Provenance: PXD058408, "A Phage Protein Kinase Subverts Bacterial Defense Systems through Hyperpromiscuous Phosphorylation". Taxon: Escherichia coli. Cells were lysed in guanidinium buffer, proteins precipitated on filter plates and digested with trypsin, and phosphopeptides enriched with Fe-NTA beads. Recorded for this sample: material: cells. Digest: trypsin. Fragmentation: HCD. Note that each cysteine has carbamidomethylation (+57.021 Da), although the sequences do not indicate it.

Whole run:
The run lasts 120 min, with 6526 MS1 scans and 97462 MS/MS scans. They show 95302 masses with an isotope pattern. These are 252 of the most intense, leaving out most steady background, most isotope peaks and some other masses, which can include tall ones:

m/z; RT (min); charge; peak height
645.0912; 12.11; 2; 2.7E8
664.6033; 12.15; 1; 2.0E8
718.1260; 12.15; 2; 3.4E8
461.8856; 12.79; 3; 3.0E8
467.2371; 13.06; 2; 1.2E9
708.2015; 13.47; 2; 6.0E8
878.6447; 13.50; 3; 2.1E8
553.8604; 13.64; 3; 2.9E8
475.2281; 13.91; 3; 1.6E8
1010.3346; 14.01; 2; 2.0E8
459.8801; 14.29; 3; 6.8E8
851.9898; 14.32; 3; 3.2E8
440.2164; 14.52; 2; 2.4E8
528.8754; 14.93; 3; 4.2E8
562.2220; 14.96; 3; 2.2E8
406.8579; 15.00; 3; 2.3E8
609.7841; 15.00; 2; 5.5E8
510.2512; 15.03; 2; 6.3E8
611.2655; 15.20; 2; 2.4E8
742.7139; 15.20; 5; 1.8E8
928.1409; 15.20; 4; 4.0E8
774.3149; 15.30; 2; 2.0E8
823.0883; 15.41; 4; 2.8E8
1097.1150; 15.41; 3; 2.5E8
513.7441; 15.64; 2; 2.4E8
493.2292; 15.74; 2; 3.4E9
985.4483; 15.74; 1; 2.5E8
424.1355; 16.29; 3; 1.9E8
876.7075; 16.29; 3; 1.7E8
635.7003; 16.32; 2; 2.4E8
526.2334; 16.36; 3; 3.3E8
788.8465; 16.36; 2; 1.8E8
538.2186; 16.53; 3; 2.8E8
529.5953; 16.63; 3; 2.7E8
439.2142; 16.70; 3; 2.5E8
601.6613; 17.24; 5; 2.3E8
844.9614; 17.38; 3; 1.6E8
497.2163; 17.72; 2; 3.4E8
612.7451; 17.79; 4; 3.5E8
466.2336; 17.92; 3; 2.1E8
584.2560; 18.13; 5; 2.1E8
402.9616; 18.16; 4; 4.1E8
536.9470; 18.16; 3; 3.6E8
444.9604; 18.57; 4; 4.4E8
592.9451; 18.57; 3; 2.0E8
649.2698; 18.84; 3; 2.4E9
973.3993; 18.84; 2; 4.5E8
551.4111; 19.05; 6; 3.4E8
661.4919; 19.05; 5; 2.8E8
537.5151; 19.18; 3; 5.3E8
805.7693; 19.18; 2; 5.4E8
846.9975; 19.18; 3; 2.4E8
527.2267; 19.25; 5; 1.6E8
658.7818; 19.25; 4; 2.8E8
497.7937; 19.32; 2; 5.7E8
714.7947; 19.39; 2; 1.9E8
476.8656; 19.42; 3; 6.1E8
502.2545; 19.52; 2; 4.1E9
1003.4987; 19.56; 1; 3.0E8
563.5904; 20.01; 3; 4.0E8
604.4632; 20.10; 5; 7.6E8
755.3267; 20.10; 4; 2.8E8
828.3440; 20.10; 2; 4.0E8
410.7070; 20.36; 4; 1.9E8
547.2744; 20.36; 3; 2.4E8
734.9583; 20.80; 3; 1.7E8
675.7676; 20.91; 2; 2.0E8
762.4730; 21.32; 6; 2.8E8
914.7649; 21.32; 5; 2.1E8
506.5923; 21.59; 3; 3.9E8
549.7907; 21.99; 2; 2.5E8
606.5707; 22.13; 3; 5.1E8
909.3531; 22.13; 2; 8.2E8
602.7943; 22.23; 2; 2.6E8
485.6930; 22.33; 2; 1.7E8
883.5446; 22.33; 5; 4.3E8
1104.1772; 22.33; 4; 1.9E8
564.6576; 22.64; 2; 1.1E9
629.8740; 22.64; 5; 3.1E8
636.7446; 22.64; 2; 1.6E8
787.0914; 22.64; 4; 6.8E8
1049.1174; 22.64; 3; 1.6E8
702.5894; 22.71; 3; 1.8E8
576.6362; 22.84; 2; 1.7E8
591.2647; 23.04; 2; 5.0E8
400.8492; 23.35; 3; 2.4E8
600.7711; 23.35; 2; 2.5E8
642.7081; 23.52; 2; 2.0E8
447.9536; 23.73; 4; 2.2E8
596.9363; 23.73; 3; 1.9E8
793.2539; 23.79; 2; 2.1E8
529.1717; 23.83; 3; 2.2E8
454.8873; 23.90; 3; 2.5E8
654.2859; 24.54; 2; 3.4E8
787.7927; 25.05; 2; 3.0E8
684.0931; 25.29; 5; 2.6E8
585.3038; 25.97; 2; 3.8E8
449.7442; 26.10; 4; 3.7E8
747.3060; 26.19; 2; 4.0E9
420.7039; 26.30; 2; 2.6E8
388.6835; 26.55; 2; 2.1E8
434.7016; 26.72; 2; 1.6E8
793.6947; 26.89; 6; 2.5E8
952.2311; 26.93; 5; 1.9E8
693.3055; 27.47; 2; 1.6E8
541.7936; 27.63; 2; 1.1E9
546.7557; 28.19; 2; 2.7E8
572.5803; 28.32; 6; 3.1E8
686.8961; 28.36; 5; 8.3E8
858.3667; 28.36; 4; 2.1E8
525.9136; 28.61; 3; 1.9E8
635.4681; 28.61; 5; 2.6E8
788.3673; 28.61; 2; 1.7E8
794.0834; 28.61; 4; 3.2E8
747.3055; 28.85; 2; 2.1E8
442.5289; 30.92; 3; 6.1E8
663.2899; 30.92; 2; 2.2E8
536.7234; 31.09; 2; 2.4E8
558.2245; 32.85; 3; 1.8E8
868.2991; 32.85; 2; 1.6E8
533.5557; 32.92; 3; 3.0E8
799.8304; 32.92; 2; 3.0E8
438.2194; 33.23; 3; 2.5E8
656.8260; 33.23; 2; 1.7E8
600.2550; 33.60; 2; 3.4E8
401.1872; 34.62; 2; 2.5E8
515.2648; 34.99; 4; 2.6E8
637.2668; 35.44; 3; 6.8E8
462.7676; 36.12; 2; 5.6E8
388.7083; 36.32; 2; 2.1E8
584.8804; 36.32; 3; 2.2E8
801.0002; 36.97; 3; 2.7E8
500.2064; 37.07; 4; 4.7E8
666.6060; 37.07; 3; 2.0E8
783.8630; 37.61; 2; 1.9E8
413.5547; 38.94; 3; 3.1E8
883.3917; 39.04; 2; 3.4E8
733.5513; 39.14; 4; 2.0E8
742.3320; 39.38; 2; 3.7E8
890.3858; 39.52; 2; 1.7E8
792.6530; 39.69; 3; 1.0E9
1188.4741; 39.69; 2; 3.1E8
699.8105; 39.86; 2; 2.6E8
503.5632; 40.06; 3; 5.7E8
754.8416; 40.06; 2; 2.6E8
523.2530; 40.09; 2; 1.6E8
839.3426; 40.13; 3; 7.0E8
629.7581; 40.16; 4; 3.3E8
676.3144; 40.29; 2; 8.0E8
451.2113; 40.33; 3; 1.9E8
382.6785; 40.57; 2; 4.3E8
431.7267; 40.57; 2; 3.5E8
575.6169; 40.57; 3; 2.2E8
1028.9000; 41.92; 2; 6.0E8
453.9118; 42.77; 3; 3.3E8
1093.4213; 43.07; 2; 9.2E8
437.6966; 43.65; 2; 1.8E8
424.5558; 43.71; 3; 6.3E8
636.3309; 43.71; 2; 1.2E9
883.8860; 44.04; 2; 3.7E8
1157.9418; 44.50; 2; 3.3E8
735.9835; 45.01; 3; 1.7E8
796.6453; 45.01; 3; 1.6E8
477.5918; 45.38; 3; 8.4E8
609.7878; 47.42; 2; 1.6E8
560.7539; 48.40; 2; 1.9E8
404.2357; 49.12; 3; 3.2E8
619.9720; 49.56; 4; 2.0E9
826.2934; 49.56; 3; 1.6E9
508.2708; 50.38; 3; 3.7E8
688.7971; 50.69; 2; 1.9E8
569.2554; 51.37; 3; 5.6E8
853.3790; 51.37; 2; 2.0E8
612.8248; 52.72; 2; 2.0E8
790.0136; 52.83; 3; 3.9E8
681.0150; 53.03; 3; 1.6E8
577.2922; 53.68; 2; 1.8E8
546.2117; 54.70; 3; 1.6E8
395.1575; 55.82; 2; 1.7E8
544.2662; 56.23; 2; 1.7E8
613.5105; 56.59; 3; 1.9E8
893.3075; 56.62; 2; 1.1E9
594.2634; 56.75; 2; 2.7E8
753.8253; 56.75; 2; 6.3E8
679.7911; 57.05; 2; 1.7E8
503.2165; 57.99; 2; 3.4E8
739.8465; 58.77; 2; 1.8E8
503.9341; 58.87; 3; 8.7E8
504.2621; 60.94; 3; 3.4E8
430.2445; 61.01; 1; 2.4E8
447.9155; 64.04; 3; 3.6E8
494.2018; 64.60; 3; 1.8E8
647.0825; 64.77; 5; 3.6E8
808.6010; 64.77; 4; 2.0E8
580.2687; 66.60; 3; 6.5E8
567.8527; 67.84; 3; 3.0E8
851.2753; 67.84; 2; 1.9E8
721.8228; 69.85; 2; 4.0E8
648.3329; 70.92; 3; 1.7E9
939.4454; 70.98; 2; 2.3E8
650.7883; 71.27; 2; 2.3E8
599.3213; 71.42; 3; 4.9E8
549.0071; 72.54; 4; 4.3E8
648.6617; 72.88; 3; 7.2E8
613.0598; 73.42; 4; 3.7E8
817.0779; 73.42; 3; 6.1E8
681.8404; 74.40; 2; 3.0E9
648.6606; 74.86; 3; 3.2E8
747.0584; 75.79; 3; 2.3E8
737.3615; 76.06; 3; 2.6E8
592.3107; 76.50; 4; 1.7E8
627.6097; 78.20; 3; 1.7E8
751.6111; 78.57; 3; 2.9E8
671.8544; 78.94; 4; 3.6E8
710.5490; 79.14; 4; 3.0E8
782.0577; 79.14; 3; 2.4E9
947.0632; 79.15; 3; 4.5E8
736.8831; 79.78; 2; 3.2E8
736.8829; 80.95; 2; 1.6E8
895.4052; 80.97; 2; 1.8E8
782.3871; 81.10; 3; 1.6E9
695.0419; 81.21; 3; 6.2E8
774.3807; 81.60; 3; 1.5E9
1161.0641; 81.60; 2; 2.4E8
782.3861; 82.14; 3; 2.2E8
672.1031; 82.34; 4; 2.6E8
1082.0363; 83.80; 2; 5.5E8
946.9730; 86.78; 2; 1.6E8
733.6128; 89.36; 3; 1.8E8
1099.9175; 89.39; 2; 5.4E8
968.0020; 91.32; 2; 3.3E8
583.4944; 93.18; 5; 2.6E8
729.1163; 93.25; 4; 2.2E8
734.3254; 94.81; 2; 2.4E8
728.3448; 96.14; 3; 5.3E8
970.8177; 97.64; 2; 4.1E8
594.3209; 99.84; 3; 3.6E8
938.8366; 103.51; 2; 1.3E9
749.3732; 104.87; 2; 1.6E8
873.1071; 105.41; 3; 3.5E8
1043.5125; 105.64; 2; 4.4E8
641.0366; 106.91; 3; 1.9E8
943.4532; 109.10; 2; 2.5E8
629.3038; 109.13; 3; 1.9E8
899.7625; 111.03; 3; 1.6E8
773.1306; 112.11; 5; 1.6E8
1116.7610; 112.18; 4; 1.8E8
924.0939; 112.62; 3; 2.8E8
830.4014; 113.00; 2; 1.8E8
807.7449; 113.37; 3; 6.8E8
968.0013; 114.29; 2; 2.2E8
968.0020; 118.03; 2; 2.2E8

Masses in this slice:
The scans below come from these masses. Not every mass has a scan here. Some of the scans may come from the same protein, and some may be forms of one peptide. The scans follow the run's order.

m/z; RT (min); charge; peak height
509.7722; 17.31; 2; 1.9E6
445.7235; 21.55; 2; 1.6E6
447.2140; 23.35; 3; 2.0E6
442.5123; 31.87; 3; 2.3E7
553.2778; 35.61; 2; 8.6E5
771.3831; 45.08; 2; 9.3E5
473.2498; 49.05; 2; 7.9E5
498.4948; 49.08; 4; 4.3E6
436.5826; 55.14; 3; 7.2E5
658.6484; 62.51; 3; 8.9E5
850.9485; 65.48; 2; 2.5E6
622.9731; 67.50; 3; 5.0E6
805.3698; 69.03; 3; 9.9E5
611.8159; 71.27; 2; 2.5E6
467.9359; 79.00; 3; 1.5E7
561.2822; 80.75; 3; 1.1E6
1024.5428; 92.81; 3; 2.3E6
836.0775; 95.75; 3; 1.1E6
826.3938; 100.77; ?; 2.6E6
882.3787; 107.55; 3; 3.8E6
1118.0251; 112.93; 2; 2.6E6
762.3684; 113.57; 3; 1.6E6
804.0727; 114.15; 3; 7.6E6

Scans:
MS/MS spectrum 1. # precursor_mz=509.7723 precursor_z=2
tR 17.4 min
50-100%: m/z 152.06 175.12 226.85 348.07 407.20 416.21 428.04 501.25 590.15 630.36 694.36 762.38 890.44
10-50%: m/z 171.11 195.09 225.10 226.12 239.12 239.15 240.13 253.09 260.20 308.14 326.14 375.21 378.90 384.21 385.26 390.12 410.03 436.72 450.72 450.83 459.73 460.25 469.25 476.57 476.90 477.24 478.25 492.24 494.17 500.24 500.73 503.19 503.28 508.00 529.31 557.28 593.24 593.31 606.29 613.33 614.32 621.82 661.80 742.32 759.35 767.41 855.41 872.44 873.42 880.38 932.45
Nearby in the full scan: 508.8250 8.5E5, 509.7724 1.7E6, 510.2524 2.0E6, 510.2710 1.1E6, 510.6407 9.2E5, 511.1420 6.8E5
Fragment ions: 260.20 is y_2 | 503.28 is y_4 | 762.38 is y_6 | 890.44 is y_7 | 759.35 is b_6 | 436.72 is b_7^2 | 613.33 is y_5-18 | 614.32 is y_5-17 | 873.42 is y_7-17 | 240.13 is b_2-17 | 742.32 is b_6-17 | 501.25 is precursor-17^2 | 503.19 is internal-MQNE
Candidate peptides:
- KQMQNELK | firm, 99%
From: Spermidine/putrescine import ATP-binding protein PotA (potA, P69876)

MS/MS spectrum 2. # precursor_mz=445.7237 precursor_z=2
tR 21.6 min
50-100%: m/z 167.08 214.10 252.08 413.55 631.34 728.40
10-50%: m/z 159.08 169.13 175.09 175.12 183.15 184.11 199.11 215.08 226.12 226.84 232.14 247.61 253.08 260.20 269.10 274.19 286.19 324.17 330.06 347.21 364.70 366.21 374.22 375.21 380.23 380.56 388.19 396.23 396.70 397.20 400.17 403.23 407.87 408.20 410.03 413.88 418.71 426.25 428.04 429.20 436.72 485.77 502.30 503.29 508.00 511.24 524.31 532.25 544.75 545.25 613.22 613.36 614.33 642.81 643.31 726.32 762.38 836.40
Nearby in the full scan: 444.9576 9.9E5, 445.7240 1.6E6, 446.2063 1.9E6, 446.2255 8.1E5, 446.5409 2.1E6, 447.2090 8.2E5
Against scan 1, the neutral mass is about 128.10 Da lighter. Recurring here: that scan's y_2, y_4 and y_6.
Fragment ions: 260.20 is y_2 | 503.29 is y_4 | 631.34 is y_5 | 762.38 is y_6 | 726.32 is b_6-18 | 436.72 is precursor-18^2
Candidate peptides:
- QMQNELK | good, 90%
From: Spermidine/putrescine import ATP-binding protein PotA (potA, P69876)

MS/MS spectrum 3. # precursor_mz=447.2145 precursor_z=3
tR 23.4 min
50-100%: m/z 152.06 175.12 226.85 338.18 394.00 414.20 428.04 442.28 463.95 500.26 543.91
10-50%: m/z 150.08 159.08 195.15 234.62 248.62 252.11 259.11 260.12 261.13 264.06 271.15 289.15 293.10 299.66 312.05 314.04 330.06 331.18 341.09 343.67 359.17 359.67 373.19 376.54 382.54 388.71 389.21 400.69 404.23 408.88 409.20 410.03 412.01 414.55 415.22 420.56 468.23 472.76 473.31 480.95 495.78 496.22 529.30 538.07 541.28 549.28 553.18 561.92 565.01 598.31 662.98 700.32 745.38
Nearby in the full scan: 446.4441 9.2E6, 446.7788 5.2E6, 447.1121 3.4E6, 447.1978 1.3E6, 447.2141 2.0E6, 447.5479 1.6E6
Fragment ions: no assignments
Candidate peptides: none found

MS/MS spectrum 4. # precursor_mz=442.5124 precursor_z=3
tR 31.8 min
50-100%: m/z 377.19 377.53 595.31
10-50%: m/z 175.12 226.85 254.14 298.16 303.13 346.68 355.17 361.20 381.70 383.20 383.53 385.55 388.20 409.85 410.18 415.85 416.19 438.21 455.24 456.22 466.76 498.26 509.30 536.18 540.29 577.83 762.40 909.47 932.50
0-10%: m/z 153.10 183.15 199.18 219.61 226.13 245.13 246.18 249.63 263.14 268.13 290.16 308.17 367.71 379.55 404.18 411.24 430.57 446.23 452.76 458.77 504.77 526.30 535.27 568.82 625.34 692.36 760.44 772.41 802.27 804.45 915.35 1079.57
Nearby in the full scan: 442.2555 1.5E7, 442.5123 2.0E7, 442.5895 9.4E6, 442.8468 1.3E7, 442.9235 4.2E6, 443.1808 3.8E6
Fragment ions: no assignments
Candidate peptides: no confident match

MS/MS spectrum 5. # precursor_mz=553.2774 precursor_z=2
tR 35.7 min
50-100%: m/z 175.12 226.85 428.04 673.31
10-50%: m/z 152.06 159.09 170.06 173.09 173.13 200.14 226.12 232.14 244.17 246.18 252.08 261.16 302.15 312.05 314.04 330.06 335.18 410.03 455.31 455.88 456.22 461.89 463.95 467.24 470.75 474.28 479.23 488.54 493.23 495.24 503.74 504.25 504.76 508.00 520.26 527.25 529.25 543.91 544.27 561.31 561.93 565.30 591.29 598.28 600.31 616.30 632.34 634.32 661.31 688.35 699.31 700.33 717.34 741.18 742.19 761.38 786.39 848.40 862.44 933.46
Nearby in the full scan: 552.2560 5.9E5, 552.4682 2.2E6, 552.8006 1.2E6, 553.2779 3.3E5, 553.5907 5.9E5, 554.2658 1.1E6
Fragment ions: 261.16 is y_3 | 479.23 is y_5 | 673.31 is y_7 | 786.39 is y_8 | 933.46 is y_9 | 467.24 is y_9^2 | 173.09 is b_2 | 598.28 is y_6-18 | 302.15 is b_3-18 | 544.27 is precursor-18^2
Candidate peptides:
- ATFIGHSMGGK | good, 90%
From: Esterase YbfF (ybfF, P75736)

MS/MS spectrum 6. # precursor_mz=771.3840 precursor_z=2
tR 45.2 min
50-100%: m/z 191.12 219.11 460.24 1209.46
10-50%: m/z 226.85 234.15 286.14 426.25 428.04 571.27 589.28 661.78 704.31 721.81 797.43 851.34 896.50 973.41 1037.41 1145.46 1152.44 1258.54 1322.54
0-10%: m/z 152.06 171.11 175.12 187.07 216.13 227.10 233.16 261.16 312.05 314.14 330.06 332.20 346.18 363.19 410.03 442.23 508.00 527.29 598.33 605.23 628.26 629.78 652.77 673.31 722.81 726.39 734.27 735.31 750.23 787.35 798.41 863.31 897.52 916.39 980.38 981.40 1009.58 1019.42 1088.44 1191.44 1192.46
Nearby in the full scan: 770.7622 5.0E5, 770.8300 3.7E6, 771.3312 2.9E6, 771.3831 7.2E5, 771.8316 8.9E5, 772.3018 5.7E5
Fragment ions: 175.12 is y_1 | 426.25 is y_4 | 527.29 is y_5 | 598.33 is y_6 | 726.39 is y_7 | 797.43 is y_8 | 896.50 is y_9 | 1009.58 is y_10 | 628.26 is b_6-18
Candidate peptides:
- SDNDTIVAQATPPGR | good, 90%
From: tRNA modification GTPase MnmE (mnmE, Q8XB41)

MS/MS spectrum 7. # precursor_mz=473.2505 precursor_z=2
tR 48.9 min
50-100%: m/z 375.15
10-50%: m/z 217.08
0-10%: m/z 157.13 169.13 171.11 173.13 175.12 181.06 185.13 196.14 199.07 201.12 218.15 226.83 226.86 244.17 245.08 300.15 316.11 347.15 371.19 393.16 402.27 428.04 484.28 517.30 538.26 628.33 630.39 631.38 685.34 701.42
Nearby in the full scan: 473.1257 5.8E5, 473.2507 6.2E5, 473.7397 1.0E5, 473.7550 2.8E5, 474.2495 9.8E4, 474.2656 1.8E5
Fragment ions: 218.15 is y_2 | 402.27 is y_4 | 517.30 is y_5 | 701.42 is y_7 | 245.08 is b_2 | 316.11 is b_3 | 201.12 is y_2-17 | 217.08 is a_2 | 300.15 is internal-ALD | 371.19 is internal-ALDA
Candidate peptides:
- DEALDAIAK | firm, 99%
From: ATP-dependent Clp protease ATP-binding subunit ClpX (clpX, P0A6H3)

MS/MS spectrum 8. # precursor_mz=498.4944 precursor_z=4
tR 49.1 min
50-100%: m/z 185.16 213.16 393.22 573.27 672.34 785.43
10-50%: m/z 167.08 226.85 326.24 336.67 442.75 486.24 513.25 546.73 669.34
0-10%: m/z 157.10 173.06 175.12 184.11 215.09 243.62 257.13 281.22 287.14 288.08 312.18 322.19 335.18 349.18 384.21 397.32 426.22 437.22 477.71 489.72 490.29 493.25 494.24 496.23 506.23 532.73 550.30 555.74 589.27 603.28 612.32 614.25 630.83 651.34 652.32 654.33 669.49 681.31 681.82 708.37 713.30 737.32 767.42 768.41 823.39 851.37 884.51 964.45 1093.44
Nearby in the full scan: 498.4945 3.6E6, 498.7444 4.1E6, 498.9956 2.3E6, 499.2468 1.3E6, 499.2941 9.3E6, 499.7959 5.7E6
Fragment ions: 175.12 is y_1 | 312.18 is y_2 | 426.22 is y_3 | 513.25 is y_4 | 257.13 is y_4^2 | 612.32 is y_5 | 669.34 is y_6 | 335.18 is y_6^2 | 768.41 is y_7 | 630.83 is y_11^2 | 555.74 is b_9^2 | 496.23 is y_4-17 | 651.34 is y_6-18 | 1093.44 is b_9-17 | 546.73 is b_9-18^2 | 603.28 is b_10-18^2 | 681.31 is b_12-18^2
Candidate peptides:
- QMNDEIHQNLVGVSNHR | firm, 99%
From: Pyruvate formate-lyase 1-activating enzyme (pflA, P0A9N6)

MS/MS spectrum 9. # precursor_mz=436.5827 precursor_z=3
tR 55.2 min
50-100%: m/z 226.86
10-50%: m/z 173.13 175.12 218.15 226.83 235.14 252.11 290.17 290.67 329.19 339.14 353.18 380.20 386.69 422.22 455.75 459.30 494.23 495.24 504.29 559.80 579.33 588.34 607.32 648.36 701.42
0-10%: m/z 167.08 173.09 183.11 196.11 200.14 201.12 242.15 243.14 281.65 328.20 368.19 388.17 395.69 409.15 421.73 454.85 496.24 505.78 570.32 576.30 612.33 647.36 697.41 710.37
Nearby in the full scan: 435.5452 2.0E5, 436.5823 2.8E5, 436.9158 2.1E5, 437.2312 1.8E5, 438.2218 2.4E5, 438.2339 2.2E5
Fragment ions: 218.15 is y_2 | 459.30 is y_4 | 588.34 is y_5 | 701.42 is y_6 | 243.14 is b_2 | 380.20 is b_3 | 494.23 is b_4 | 607.32 is b_5 | 200.14 is y_2-18 | 201.12 is y_2-17 | 328.20 is y_3-18 | 329.19 is y_3-17 | 570.32 is y_5-18 | 579.33 is a_5
Candidate peptides:
- LEHNIIELQAK | firm, 99%
From: Transcriptional regulator SlyA (slyA, P0A8W3)

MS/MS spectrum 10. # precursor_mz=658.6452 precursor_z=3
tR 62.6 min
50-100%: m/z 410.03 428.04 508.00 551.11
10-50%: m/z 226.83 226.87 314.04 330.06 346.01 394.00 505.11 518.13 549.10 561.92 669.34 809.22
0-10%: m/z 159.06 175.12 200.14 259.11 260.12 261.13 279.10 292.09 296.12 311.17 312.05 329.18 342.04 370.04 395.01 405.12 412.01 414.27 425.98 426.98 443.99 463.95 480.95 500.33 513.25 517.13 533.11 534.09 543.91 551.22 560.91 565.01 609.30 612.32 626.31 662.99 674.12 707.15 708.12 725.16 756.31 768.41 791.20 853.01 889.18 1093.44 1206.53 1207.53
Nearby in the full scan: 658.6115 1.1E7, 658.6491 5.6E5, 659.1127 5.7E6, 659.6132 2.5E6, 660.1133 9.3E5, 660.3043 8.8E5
Relative to scan 8, the neutral mass is about 17.03 Da lighter. Recurring here: that scan's y_1, y_4, y_5, y_6 and y_7.
Fragment ions: 175.12 is y_1 | 513.25 is y_4 | 612.32 is y_5 | 669.34 is y_6 | 768.41 is y_7 | 1093.44 is b_9 | 1206.53 is b_10 | 1207.53 is b_10 isotope
Candidate peptides:
- [-17.0265]-QMNDEIHQNLVGVSNHR | good, 90%
From: Pyruvate formate-lyase 1-activating enzyme (pflA, P0A9N6)

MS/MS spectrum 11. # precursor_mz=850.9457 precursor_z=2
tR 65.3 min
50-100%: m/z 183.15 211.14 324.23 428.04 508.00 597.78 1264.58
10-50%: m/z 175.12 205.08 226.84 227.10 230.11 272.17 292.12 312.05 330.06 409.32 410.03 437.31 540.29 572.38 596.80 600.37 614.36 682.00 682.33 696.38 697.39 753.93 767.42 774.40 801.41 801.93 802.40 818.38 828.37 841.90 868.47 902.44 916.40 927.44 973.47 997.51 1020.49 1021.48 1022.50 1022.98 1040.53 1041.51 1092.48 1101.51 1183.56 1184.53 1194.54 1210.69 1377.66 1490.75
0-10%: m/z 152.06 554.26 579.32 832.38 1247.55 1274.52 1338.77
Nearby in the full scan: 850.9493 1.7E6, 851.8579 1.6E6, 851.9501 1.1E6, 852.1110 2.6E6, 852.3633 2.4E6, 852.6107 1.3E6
Fragment ions: 205.08 is y_2 | 292.12 is y_3 | 916.40 is y_9 | 1101.51 is y_11 | 1264.58 is y_12 | 1377.66 is y_13 | 1490.75 is y_14 | 211.14 is b_2 | 324.23 is b_3 | 437.31 is b_4 | 600.37 is b_5 | 1210.69 is b_11 | 1247.55 is y_12-17 | 696.38 is b_13-18^2 | 183.15 is a_2 | 409.32 is a_4 | 572.38 is a_5 | 554.26 is internal-PEAQQ
Candidate peptides:
- PLLIYGKPEAQQASGE | firm, 99%
From: ATP-dependent Clp protease ATP-binding subunit ClpX (clpX, P0A6H3)

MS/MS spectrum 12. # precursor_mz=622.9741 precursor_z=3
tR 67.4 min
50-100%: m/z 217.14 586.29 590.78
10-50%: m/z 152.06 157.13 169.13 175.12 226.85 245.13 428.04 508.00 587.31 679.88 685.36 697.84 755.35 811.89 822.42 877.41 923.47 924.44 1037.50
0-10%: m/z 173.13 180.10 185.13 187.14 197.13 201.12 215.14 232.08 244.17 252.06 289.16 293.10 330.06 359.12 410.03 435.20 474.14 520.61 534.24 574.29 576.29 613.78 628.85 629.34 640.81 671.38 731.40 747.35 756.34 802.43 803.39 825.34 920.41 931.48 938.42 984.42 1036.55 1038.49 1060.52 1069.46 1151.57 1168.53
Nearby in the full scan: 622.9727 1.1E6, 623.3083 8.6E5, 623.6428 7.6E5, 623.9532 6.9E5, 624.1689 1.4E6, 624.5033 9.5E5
Fragment ions: 175.12 is y_1 | 289.16 is y_2 | 586.29 is y_5 | 685.36 is y_6 | 822.42 is y_7 | 923.47 is y_8 | 1036.55 is y_9 | 1151.57 is y_10 | 576.29 is y_10^2 | 640.81 is y_11^2 | 697.84 is y_12^2 | 755.35 is y_13^2 | 811.89 is y_14^2 | 877.41 is y_15^2 | 245.13 is b_2 | 803.39 is y_14-17^2 | 217.14 is a_2 | 169.13 is internal-VP-28 | 187.14 is internal-IT-28 | 197.13 is internal-VP | 215.14 is internal-IT | 359.12 is internal-DNE | 474.14 is internal-DNED
Candidate peptides:
- IMLDNEDITHVPAENR | firm, 99%
From: Spermidine/putrescine import ATP-binding protein PotA (potA, P69876)

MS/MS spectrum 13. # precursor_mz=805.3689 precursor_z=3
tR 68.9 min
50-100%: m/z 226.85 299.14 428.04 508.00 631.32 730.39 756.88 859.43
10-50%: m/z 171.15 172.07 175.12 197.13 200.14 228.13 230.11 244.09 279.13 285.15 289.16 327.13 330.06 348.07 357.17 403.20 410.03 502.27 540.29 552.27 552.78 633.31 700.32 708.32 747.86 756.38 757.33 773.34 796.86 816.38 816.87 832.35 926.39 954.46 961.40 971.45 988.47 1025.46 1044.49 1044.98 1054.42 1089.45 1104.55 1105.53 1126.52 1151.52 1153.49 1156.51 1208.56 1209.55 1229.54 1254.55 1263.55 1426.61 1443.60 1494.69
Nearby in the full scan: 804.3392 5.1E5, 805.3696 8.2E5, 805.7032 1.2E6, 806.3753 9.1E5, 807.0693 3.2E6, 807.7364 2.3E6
Fragment ions: 175.12 is y_1 | 289.16 is y_2 | 403.20 is y_3 | 502.27 is y_4 | 631.32 is y_5 | 730.39 is y_6 | 859.43 is y_7 | 988.47 is y_8 | 1151.52 is y_9 | 1208.56 is y_10 | 1494.69 is y_13 | 816.38 is y_14^2 | 1044.49 is y_18^2 | 327.13 is b_2 | 1263.55 is b_11 | 1426.61 is b_12 | 971.45 is y_8-17 | 299.14 is a_2
Candidate peptides:
- YYEDVLHGQTGYEEVEVNNR | firm, 99%
From: Peptidoglycan D,D-transpeptidase MrdA (mrdA, P0AD67)

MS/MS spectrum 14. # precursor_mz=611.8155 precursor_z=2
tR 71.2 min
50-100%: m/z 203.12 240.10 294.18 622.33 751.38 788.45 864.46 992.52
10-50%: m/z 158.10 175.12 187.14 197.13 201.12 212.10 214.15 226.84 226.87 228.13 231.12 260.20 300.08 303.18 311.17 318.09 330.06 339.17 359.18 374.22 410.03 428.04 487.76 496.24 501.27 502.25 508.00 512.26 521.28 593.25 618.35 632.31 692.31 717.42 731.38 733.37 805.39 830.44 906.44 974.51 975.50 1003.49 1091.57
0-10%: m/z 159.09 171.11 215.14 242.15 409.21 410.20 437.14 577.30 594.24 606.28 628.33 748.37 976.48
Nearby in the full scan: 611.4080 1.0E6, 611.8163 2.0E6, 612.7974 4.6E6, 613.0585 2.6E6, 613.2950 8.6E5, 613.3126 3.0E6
Fragment ions: 175.12 is y_1 | 303.18 is y_2 | 374.22 is y_3 | 521.28 is y_4 | 622.33 is y_5 | 751.38 is y_6 | 864.46 is y_7 | 992.52 is y_8 | 231.12 is b_2 | 359.18 is b_3 | 733.37 is y_6-18 | 974.51 is y_8-18 | 975.50 is y_8-17 | 487.76 is y_8-18^2 | 203.12 is a_2 | 214.15 is internal-QL-28 | 228.13 is internal-VQ | 242.15 is internal-QL
Candidate peptides:
- MVQLETFAQR | firm, 99%
From: Spermidine/putrescine import ATP-binding protein PotA (potA, P69876)

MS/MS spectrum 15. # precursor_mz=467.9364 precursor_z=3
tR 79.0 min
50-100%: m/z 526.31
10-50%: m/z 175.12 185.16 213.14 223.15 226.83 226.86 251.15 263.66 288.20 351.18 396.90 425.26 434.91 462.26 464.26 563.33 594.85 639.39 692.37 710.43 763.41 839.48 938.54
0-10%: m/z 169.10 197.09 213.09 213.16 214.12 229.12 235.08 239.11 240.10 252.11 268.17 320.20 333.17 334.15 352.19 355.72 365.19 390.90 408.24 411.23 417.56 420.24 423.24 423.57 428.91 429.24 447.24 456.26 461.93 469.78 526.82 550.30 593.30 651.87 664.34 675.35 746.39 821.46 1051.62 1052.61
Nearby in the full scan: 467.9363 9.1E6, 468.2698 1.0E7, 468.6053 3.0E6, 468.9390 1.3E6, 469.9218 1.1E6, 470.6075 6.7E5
Fragment ions: 175.12 is y_1 | 288.20 is y_2 | 425.26 is y_3 | 213.14 is y_3^2 | 526.31 is y_4 | 263.66 is y_4^2 | 639.39 is y_5 | 320.20 is y_5^2 | 710.43 is y_6 | 355.72 is y_6^2 | 839.48 is y_7 | 420.24 is y_7^2 | 938.54 is y_8 | 469.78 is y_8^2 | 1051.62 is y_9 | 594.85 is y_10^2 | 396.90 is y_10^3 | 651.87 is y_11^2 | 434.91 is y_11^3 | 214.12 is b_2 | 351.18 is b_3 | 464.26 is b_4 | 563.33 is b_5 | 692.37 is b_6 | 763.41 is b_7 | 408.24 is y_3-17 | 821.46 is y_7-18 | 411.23 is y_7-18^2 | 197.09 is b_2-17 | 333.17 is b_3-18 | 334.15 is b_3-17 | 447.24 is b_4-17 | 675.35 is b_6-17 | 746.39 is b_7-17 | 461.93 is precursor-18^3 | 462.26 is precursor-17^3 | 185.16 is internal-LV-28 | 213.16 is internal-LV | 223.15 is internal-HL-28 | 229.12 is internal-VE | 239.11 is internal-TH | 251.15 is internal-HL | 252.11 is internal-NH | 365.19 is internal-NHL | 423.24 is internal-ALTH
Candidate peptides:
- VNHLVEALTHLR | firm, 99%
From: tRNA modification GTPase MnmE (mnmE, Q8XB41)

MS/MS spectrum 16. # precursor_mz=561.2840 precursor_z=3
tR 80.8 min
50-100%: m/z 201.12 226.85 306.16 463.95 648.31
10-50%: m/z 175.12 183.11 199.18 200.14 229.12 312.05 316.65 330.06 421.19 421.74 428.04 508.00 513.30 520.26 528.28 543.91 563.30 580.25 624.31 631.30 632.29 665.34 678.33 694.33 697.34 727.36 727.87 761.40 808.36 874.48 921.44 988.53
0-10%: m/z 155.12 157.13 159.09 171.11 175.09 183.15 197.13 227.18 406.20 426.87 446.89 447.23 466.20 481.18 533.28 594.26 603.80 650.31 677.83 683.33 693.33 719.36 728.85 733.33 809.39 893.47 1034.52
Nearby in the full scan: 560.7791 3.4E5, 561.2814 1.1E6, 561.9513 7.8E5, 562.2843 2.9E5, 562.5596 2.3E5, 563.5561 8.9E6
Fragment ions: 175.12 is y_1 | 306.16 is y_2 | 421.19 is y_3 | 520.26 is y_4 | 648.31 is y_5 | 761.40 is y_6 | 874.48 is y_7 | 988.53 is y_8 | 563.30 is y_9^2 | 677.83 is y_11^2 | 727.36 is y_12^2 | 229.12 is b_2 | 694.33 is b_6 | 808.36 is b_7 | 921.44 is b_8 | 1034.52 is b_9 | 631.30 is y_5-17 | 201.12 is a_2 | 199.18 is internal-II-28 | 227.18 is internal-II | 466.20 is internal-VNDH | 481.18 is internal-NDHN
Candidate peptides:
- DLVNDHNIIQVDMR | firm, 99%
From: Esterase YbfF (ybfF, P75736)

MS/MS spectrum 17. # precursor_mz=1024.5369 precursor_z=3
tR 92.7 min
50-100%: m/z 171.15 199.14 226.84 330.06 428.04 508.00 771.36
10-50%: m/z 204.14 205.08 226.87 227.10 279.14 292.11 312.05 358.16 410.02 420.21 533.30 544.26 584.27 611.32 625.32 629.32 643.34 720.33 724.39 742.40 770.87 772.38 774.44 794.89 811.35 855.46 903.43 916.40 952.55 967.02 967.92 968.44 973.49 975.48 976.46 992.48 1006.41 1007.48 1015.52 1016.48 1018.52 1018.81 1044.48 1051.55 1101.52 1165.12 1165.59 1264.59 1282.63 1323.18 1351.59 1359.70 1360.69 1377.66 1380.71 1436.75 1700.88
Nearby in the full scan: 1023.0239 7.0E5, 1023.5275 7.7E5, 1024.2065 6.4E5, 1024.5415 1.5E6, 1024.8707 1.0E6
Fragment ions: 205.08 is y_2 | 292.11 is y_3 | 916.40 is y_9 | 1044.48 is y_10 | 1101.52 is y_11 | 1264.59 is y_12 | 1377.66 is y_13 | 1700.88 is y_16 | 1165.12 is y_22^2 | 1436.75 is y_27^2 | 199.14 is b_2 | 643.34 is b_6 | 742.40 is b_7 | 625.32 is b_6-18 | 724.39 is b_7-18 | 171.15 is a_2 | 1018.52 is precursor-17^3 | 358.16 is internal-IDE
Candidate peptides:
- VVIDESVIDGQSKPLLIYGKPEAQQASGE with an M+1 precursor | tentative, 55%
- VVIDESVIDGQ[+0.9840]SKPLLIYGKPEAQQASGE | speculative, 30%
The 1 Da shift has two readings: isotope or deamidation.
From: ATP-dependent Clp protease ATP-binding subunit ClpX (clpX, P0A6H3)

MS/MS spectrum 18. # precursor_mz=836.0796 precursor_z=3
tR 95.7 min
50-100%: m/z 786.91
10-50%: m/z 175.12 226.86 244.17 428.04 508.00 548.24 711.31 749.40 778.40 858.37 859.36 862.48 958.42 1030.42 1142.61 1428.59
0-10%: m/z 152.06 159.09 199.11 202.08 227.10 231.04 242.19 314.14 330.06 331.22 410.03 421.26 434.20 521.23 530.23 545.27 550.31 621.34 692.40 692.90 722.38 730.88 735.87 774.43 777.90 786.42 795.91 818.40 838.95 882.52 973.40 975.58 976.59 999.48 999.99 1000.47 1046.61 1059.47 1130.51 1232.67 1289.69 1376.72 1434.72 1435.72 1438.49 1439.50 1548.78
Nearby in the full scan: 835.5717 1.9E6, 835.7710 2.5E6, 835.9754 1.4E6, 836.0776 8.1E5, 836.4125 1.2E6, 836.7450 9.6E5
Fragment ions: 175.12 is y_1 | 421.26 is y_3 | 550.31 is y_4 | 621.34 is y_5 | 749.40 is y_6 | 862.48 is y_7 | 975.58 is y_8 | 1046.61 is y_9 | 1232.67 is y_11 | 1289.69 is y_12 | 1376.72 is y_13 | 1548.78 is y_15 | 859.36 is b_9 | 958.42 is b_10 | 1059.47 is b_11 | 530.23 is b_11^2 | 1130.51 is b_12 | 521.23 is b_11-18^2 | 202.08 is internal-SGG
Candidate peptides:
- HFMNASGGGVTASGGEAILQAEFVR | firm, 99%
From: Pyruvate formate-lyase 1-activating enzyme (pflA, P0A9N6)

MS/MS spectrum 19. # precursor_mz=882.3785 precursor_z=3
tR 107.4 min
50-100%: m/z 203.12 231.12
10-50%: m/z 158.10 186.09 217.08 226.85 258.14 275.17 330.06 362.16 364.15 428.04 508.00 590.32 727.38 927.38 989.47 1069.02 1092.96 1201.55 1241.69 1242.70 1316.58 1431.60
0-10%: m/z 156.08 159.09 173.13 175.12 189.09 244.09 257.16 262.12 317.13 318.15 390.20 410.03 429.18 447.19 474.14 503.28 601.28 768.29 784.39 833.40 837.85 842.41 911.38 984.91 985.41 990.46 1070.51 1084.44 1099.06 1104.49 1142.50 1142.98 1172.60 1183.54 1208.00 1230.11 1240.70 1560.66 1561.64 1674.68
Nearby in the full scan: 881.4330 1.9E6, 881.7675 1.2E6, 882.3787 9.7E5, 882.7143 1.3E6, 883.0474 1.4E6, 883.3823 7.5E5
Fragment ions: 275.17 is y_2 | 390.20 is y_3 | 503.28 is y_4 | 590.32 is y_5 | 727.38 is y_6 | 842.41 is y_7 | 989.47 is y_8 | 1104.49 is y_9 | 1201.55 is y_10 | 601.28 is y_10^2 | 1316.58 is y_11 | 1431.60 is y_12 | 1560.66 is y_13 | 1674.68 is y_14 | 837.85 is y_14^2 | 911.38 is y_15^2 | 984.91 is y_16^2 | 1092.96 is y_18^2 | 1142.50 is y_19^2 | 1208.00 is y_20^2 | 231.12 is b_2 | 362.16 is b_3 | 257.16 is y_2-18 | 258.14 is y_2-17 | 1183.54 is y_10-18 | 1084.44 is y_18-17^2 | 203.12 is a_2 | 189.09 is internal-SE-28 | 217.08 is internal-SE | 244.09 is internal-NE | 262.12 is internal-FN | 318.15 is internal-MVS | 364.15 is internal-SEF | 447.19 is internal-MVSE | 474.14 is internal-NEDD | 985.41 is y_16^2 isotope
Candidate peptides:
- MVMVSEFFNEDDPDFDHSLDQK | firm, 99%
From: Spermidine/putrescine import ATP-binding protein PotA (potA, P69876)

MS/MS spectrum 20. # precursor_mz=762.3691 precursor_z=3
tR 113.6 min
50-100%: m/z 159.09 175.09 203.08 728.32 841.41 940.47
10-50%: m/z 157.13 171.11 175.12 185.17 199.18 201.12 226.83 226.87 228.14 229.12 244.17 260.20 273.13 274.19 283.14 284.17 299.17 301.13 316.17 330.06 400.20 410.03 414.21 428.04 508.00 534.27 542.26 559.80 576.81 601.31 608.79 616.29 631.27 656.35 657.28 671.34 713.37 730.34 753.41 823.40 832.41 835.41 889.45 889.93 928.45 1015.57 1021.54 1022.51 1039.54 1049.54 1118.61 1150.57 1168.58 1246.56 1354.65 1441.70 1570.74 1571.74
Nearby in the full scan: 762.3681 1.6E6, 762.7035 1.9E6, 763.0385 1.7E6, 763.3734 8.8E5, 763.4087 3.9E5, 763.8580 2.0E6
Fragment ions: 284.17 is y_2 | 542.26 is y_4 | 657.28 is y_5 | 728.32 is y_6 | 841.41 is y_7 | 940.47 is y_8 | 1039.54 is y_9 | 1168.58 is y_10 | 1354.65 is y_11 | 1441.70 is y_12 | 1570.74 is y_13 | 835.41 is y_14^2 | 928.45 is y_15^2 | 203.08 is b_2 | 316.17 is b_3 | 616.29 is b_5 | 1246.56 is b_10 | 823.40 is y_7-18 | 1022.51 is y_9-17 | 1150.57 is y_10-18 | 175.09 is a_2 | 201.12 is internal-VE-28 | 228.14 is internal-IN | 229.12 is internal-VE | 273.13 is internal-NW-28 | 299.17 is internal-AIN | 301.13 is internal-NW | 400.20 is internal-NWV | 414.21 is internal-INW | 159.09 is W immonium | 1571.74 is y_13 isotope
Candidate peptides:
- MAINWVESWEVVLADEEHK | firm, 99%
From: Spermidine/putrescine import ATP-binding protein PotA (potA, P69876)

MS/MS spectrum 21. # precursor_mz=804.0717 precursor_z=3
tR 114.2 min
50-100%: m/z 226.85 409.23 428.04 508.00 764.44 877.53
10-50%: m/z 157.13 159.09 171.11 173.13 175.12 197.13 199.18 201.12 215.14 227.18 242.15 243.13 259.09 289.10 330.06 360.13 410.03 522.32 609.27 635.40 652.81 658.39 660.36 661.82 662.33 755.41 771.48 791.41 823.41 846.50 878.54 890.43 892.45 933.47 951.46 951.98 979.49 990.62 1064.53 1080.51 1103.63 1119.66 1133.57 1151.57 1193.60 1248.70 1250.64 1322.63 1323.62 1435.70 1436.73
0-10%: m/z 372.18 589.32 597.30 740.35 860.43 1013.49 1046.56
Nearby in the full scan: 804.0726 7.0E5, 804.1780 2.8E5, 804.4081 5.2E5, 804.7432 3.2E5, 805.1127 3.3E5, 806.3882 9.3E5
Fragment ions: no assignments
Candidate peptides: unidentified

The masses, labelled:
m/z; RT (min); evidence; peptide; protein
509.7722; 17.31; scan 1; KQMQNELK; potA
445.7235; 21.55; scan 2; QMQNELK; potA
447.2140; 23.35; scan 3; unassigned; -
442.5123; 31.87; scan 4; unassigned; -
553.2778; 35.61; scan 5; ATFIGHSMGGK; ybfF
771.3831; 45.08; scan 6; SDNDTIVAQATPPGR; mnmE
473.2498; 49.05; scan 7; DEALDAIAK; clpX
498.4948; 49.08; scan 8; QMNDEIHQNLVGVSNHR; pflA
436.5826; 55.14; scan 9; LEHNIIELQAK; slyA
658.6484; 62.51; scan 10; [-17.0265]-QMNDEIHQNLVGVSNHR; pflA
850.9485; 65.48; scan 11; PLLIYGKPEAQQASGE; clpX
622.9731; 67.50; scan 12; IMLDNEDITHVPAENR; potA
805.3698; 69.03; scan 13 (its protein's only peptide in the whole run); YYEDVLHGQTGYEEVEVNNR; mrdA (rests on one peptide)
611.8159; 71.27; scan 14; MVQLETFAQR; potA
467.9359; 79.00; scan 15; VNHLVEALTHLR; mnmE
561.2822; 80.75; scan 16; DLVNDHNIIQVDMR; ybfF
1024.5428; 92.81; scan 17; VVIDESVIDGQSKPLLIYGKPEAQQASGE with an M+1 precursor (uncertain); clpX
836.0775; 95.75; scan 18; HFMNASGGGVTASGGEAILQAEFVR; pflA
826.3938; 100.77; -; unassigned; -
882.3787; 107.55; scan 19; MVMVSEFFNEDDPDFDHSLDQK; potA
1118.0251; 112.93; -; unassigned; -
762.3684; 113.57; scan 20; MAINWVESWEVVLADEEHK; potA
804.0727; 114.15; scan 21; unassigned; -

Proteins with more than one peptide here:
- Scans 1, 2, 12, 14, 19 and 20: 6 peptides of Spermidine/putrescine import ATP-binding protein PotA (potA, P69876). These scans cover residues 74-89, 134-143, 184-191 and 338-378 of its 378 residues.
- Scans 5 and 16: 2 peptides of Esterase YbfF (ybfF, P75736). These scans cover residues 38-51 and 83-93 of its 254 residues.
- Scans 6 and 15: 2 peptides of tRNA modification GTPase MnmE (mnmE, Q8XB41). These scans cover residues 2-16 and 156-167 of its 454 residues.
- Scans 7, 11 and 17: 3 peptides of ATP-dependent Clp protease ATP-binding subunit ClpX (clpX, P0A6H3). These scans cover residues 352-360 and 396-424 of its 424 residues.
- Scans 8, 10 and 18: 2 peptides of Pyruvate formate-lyase 1-activating enzyme (pflA, P0A9N6). These scans cover residues 65-89 and 133-149 of its 246 residues.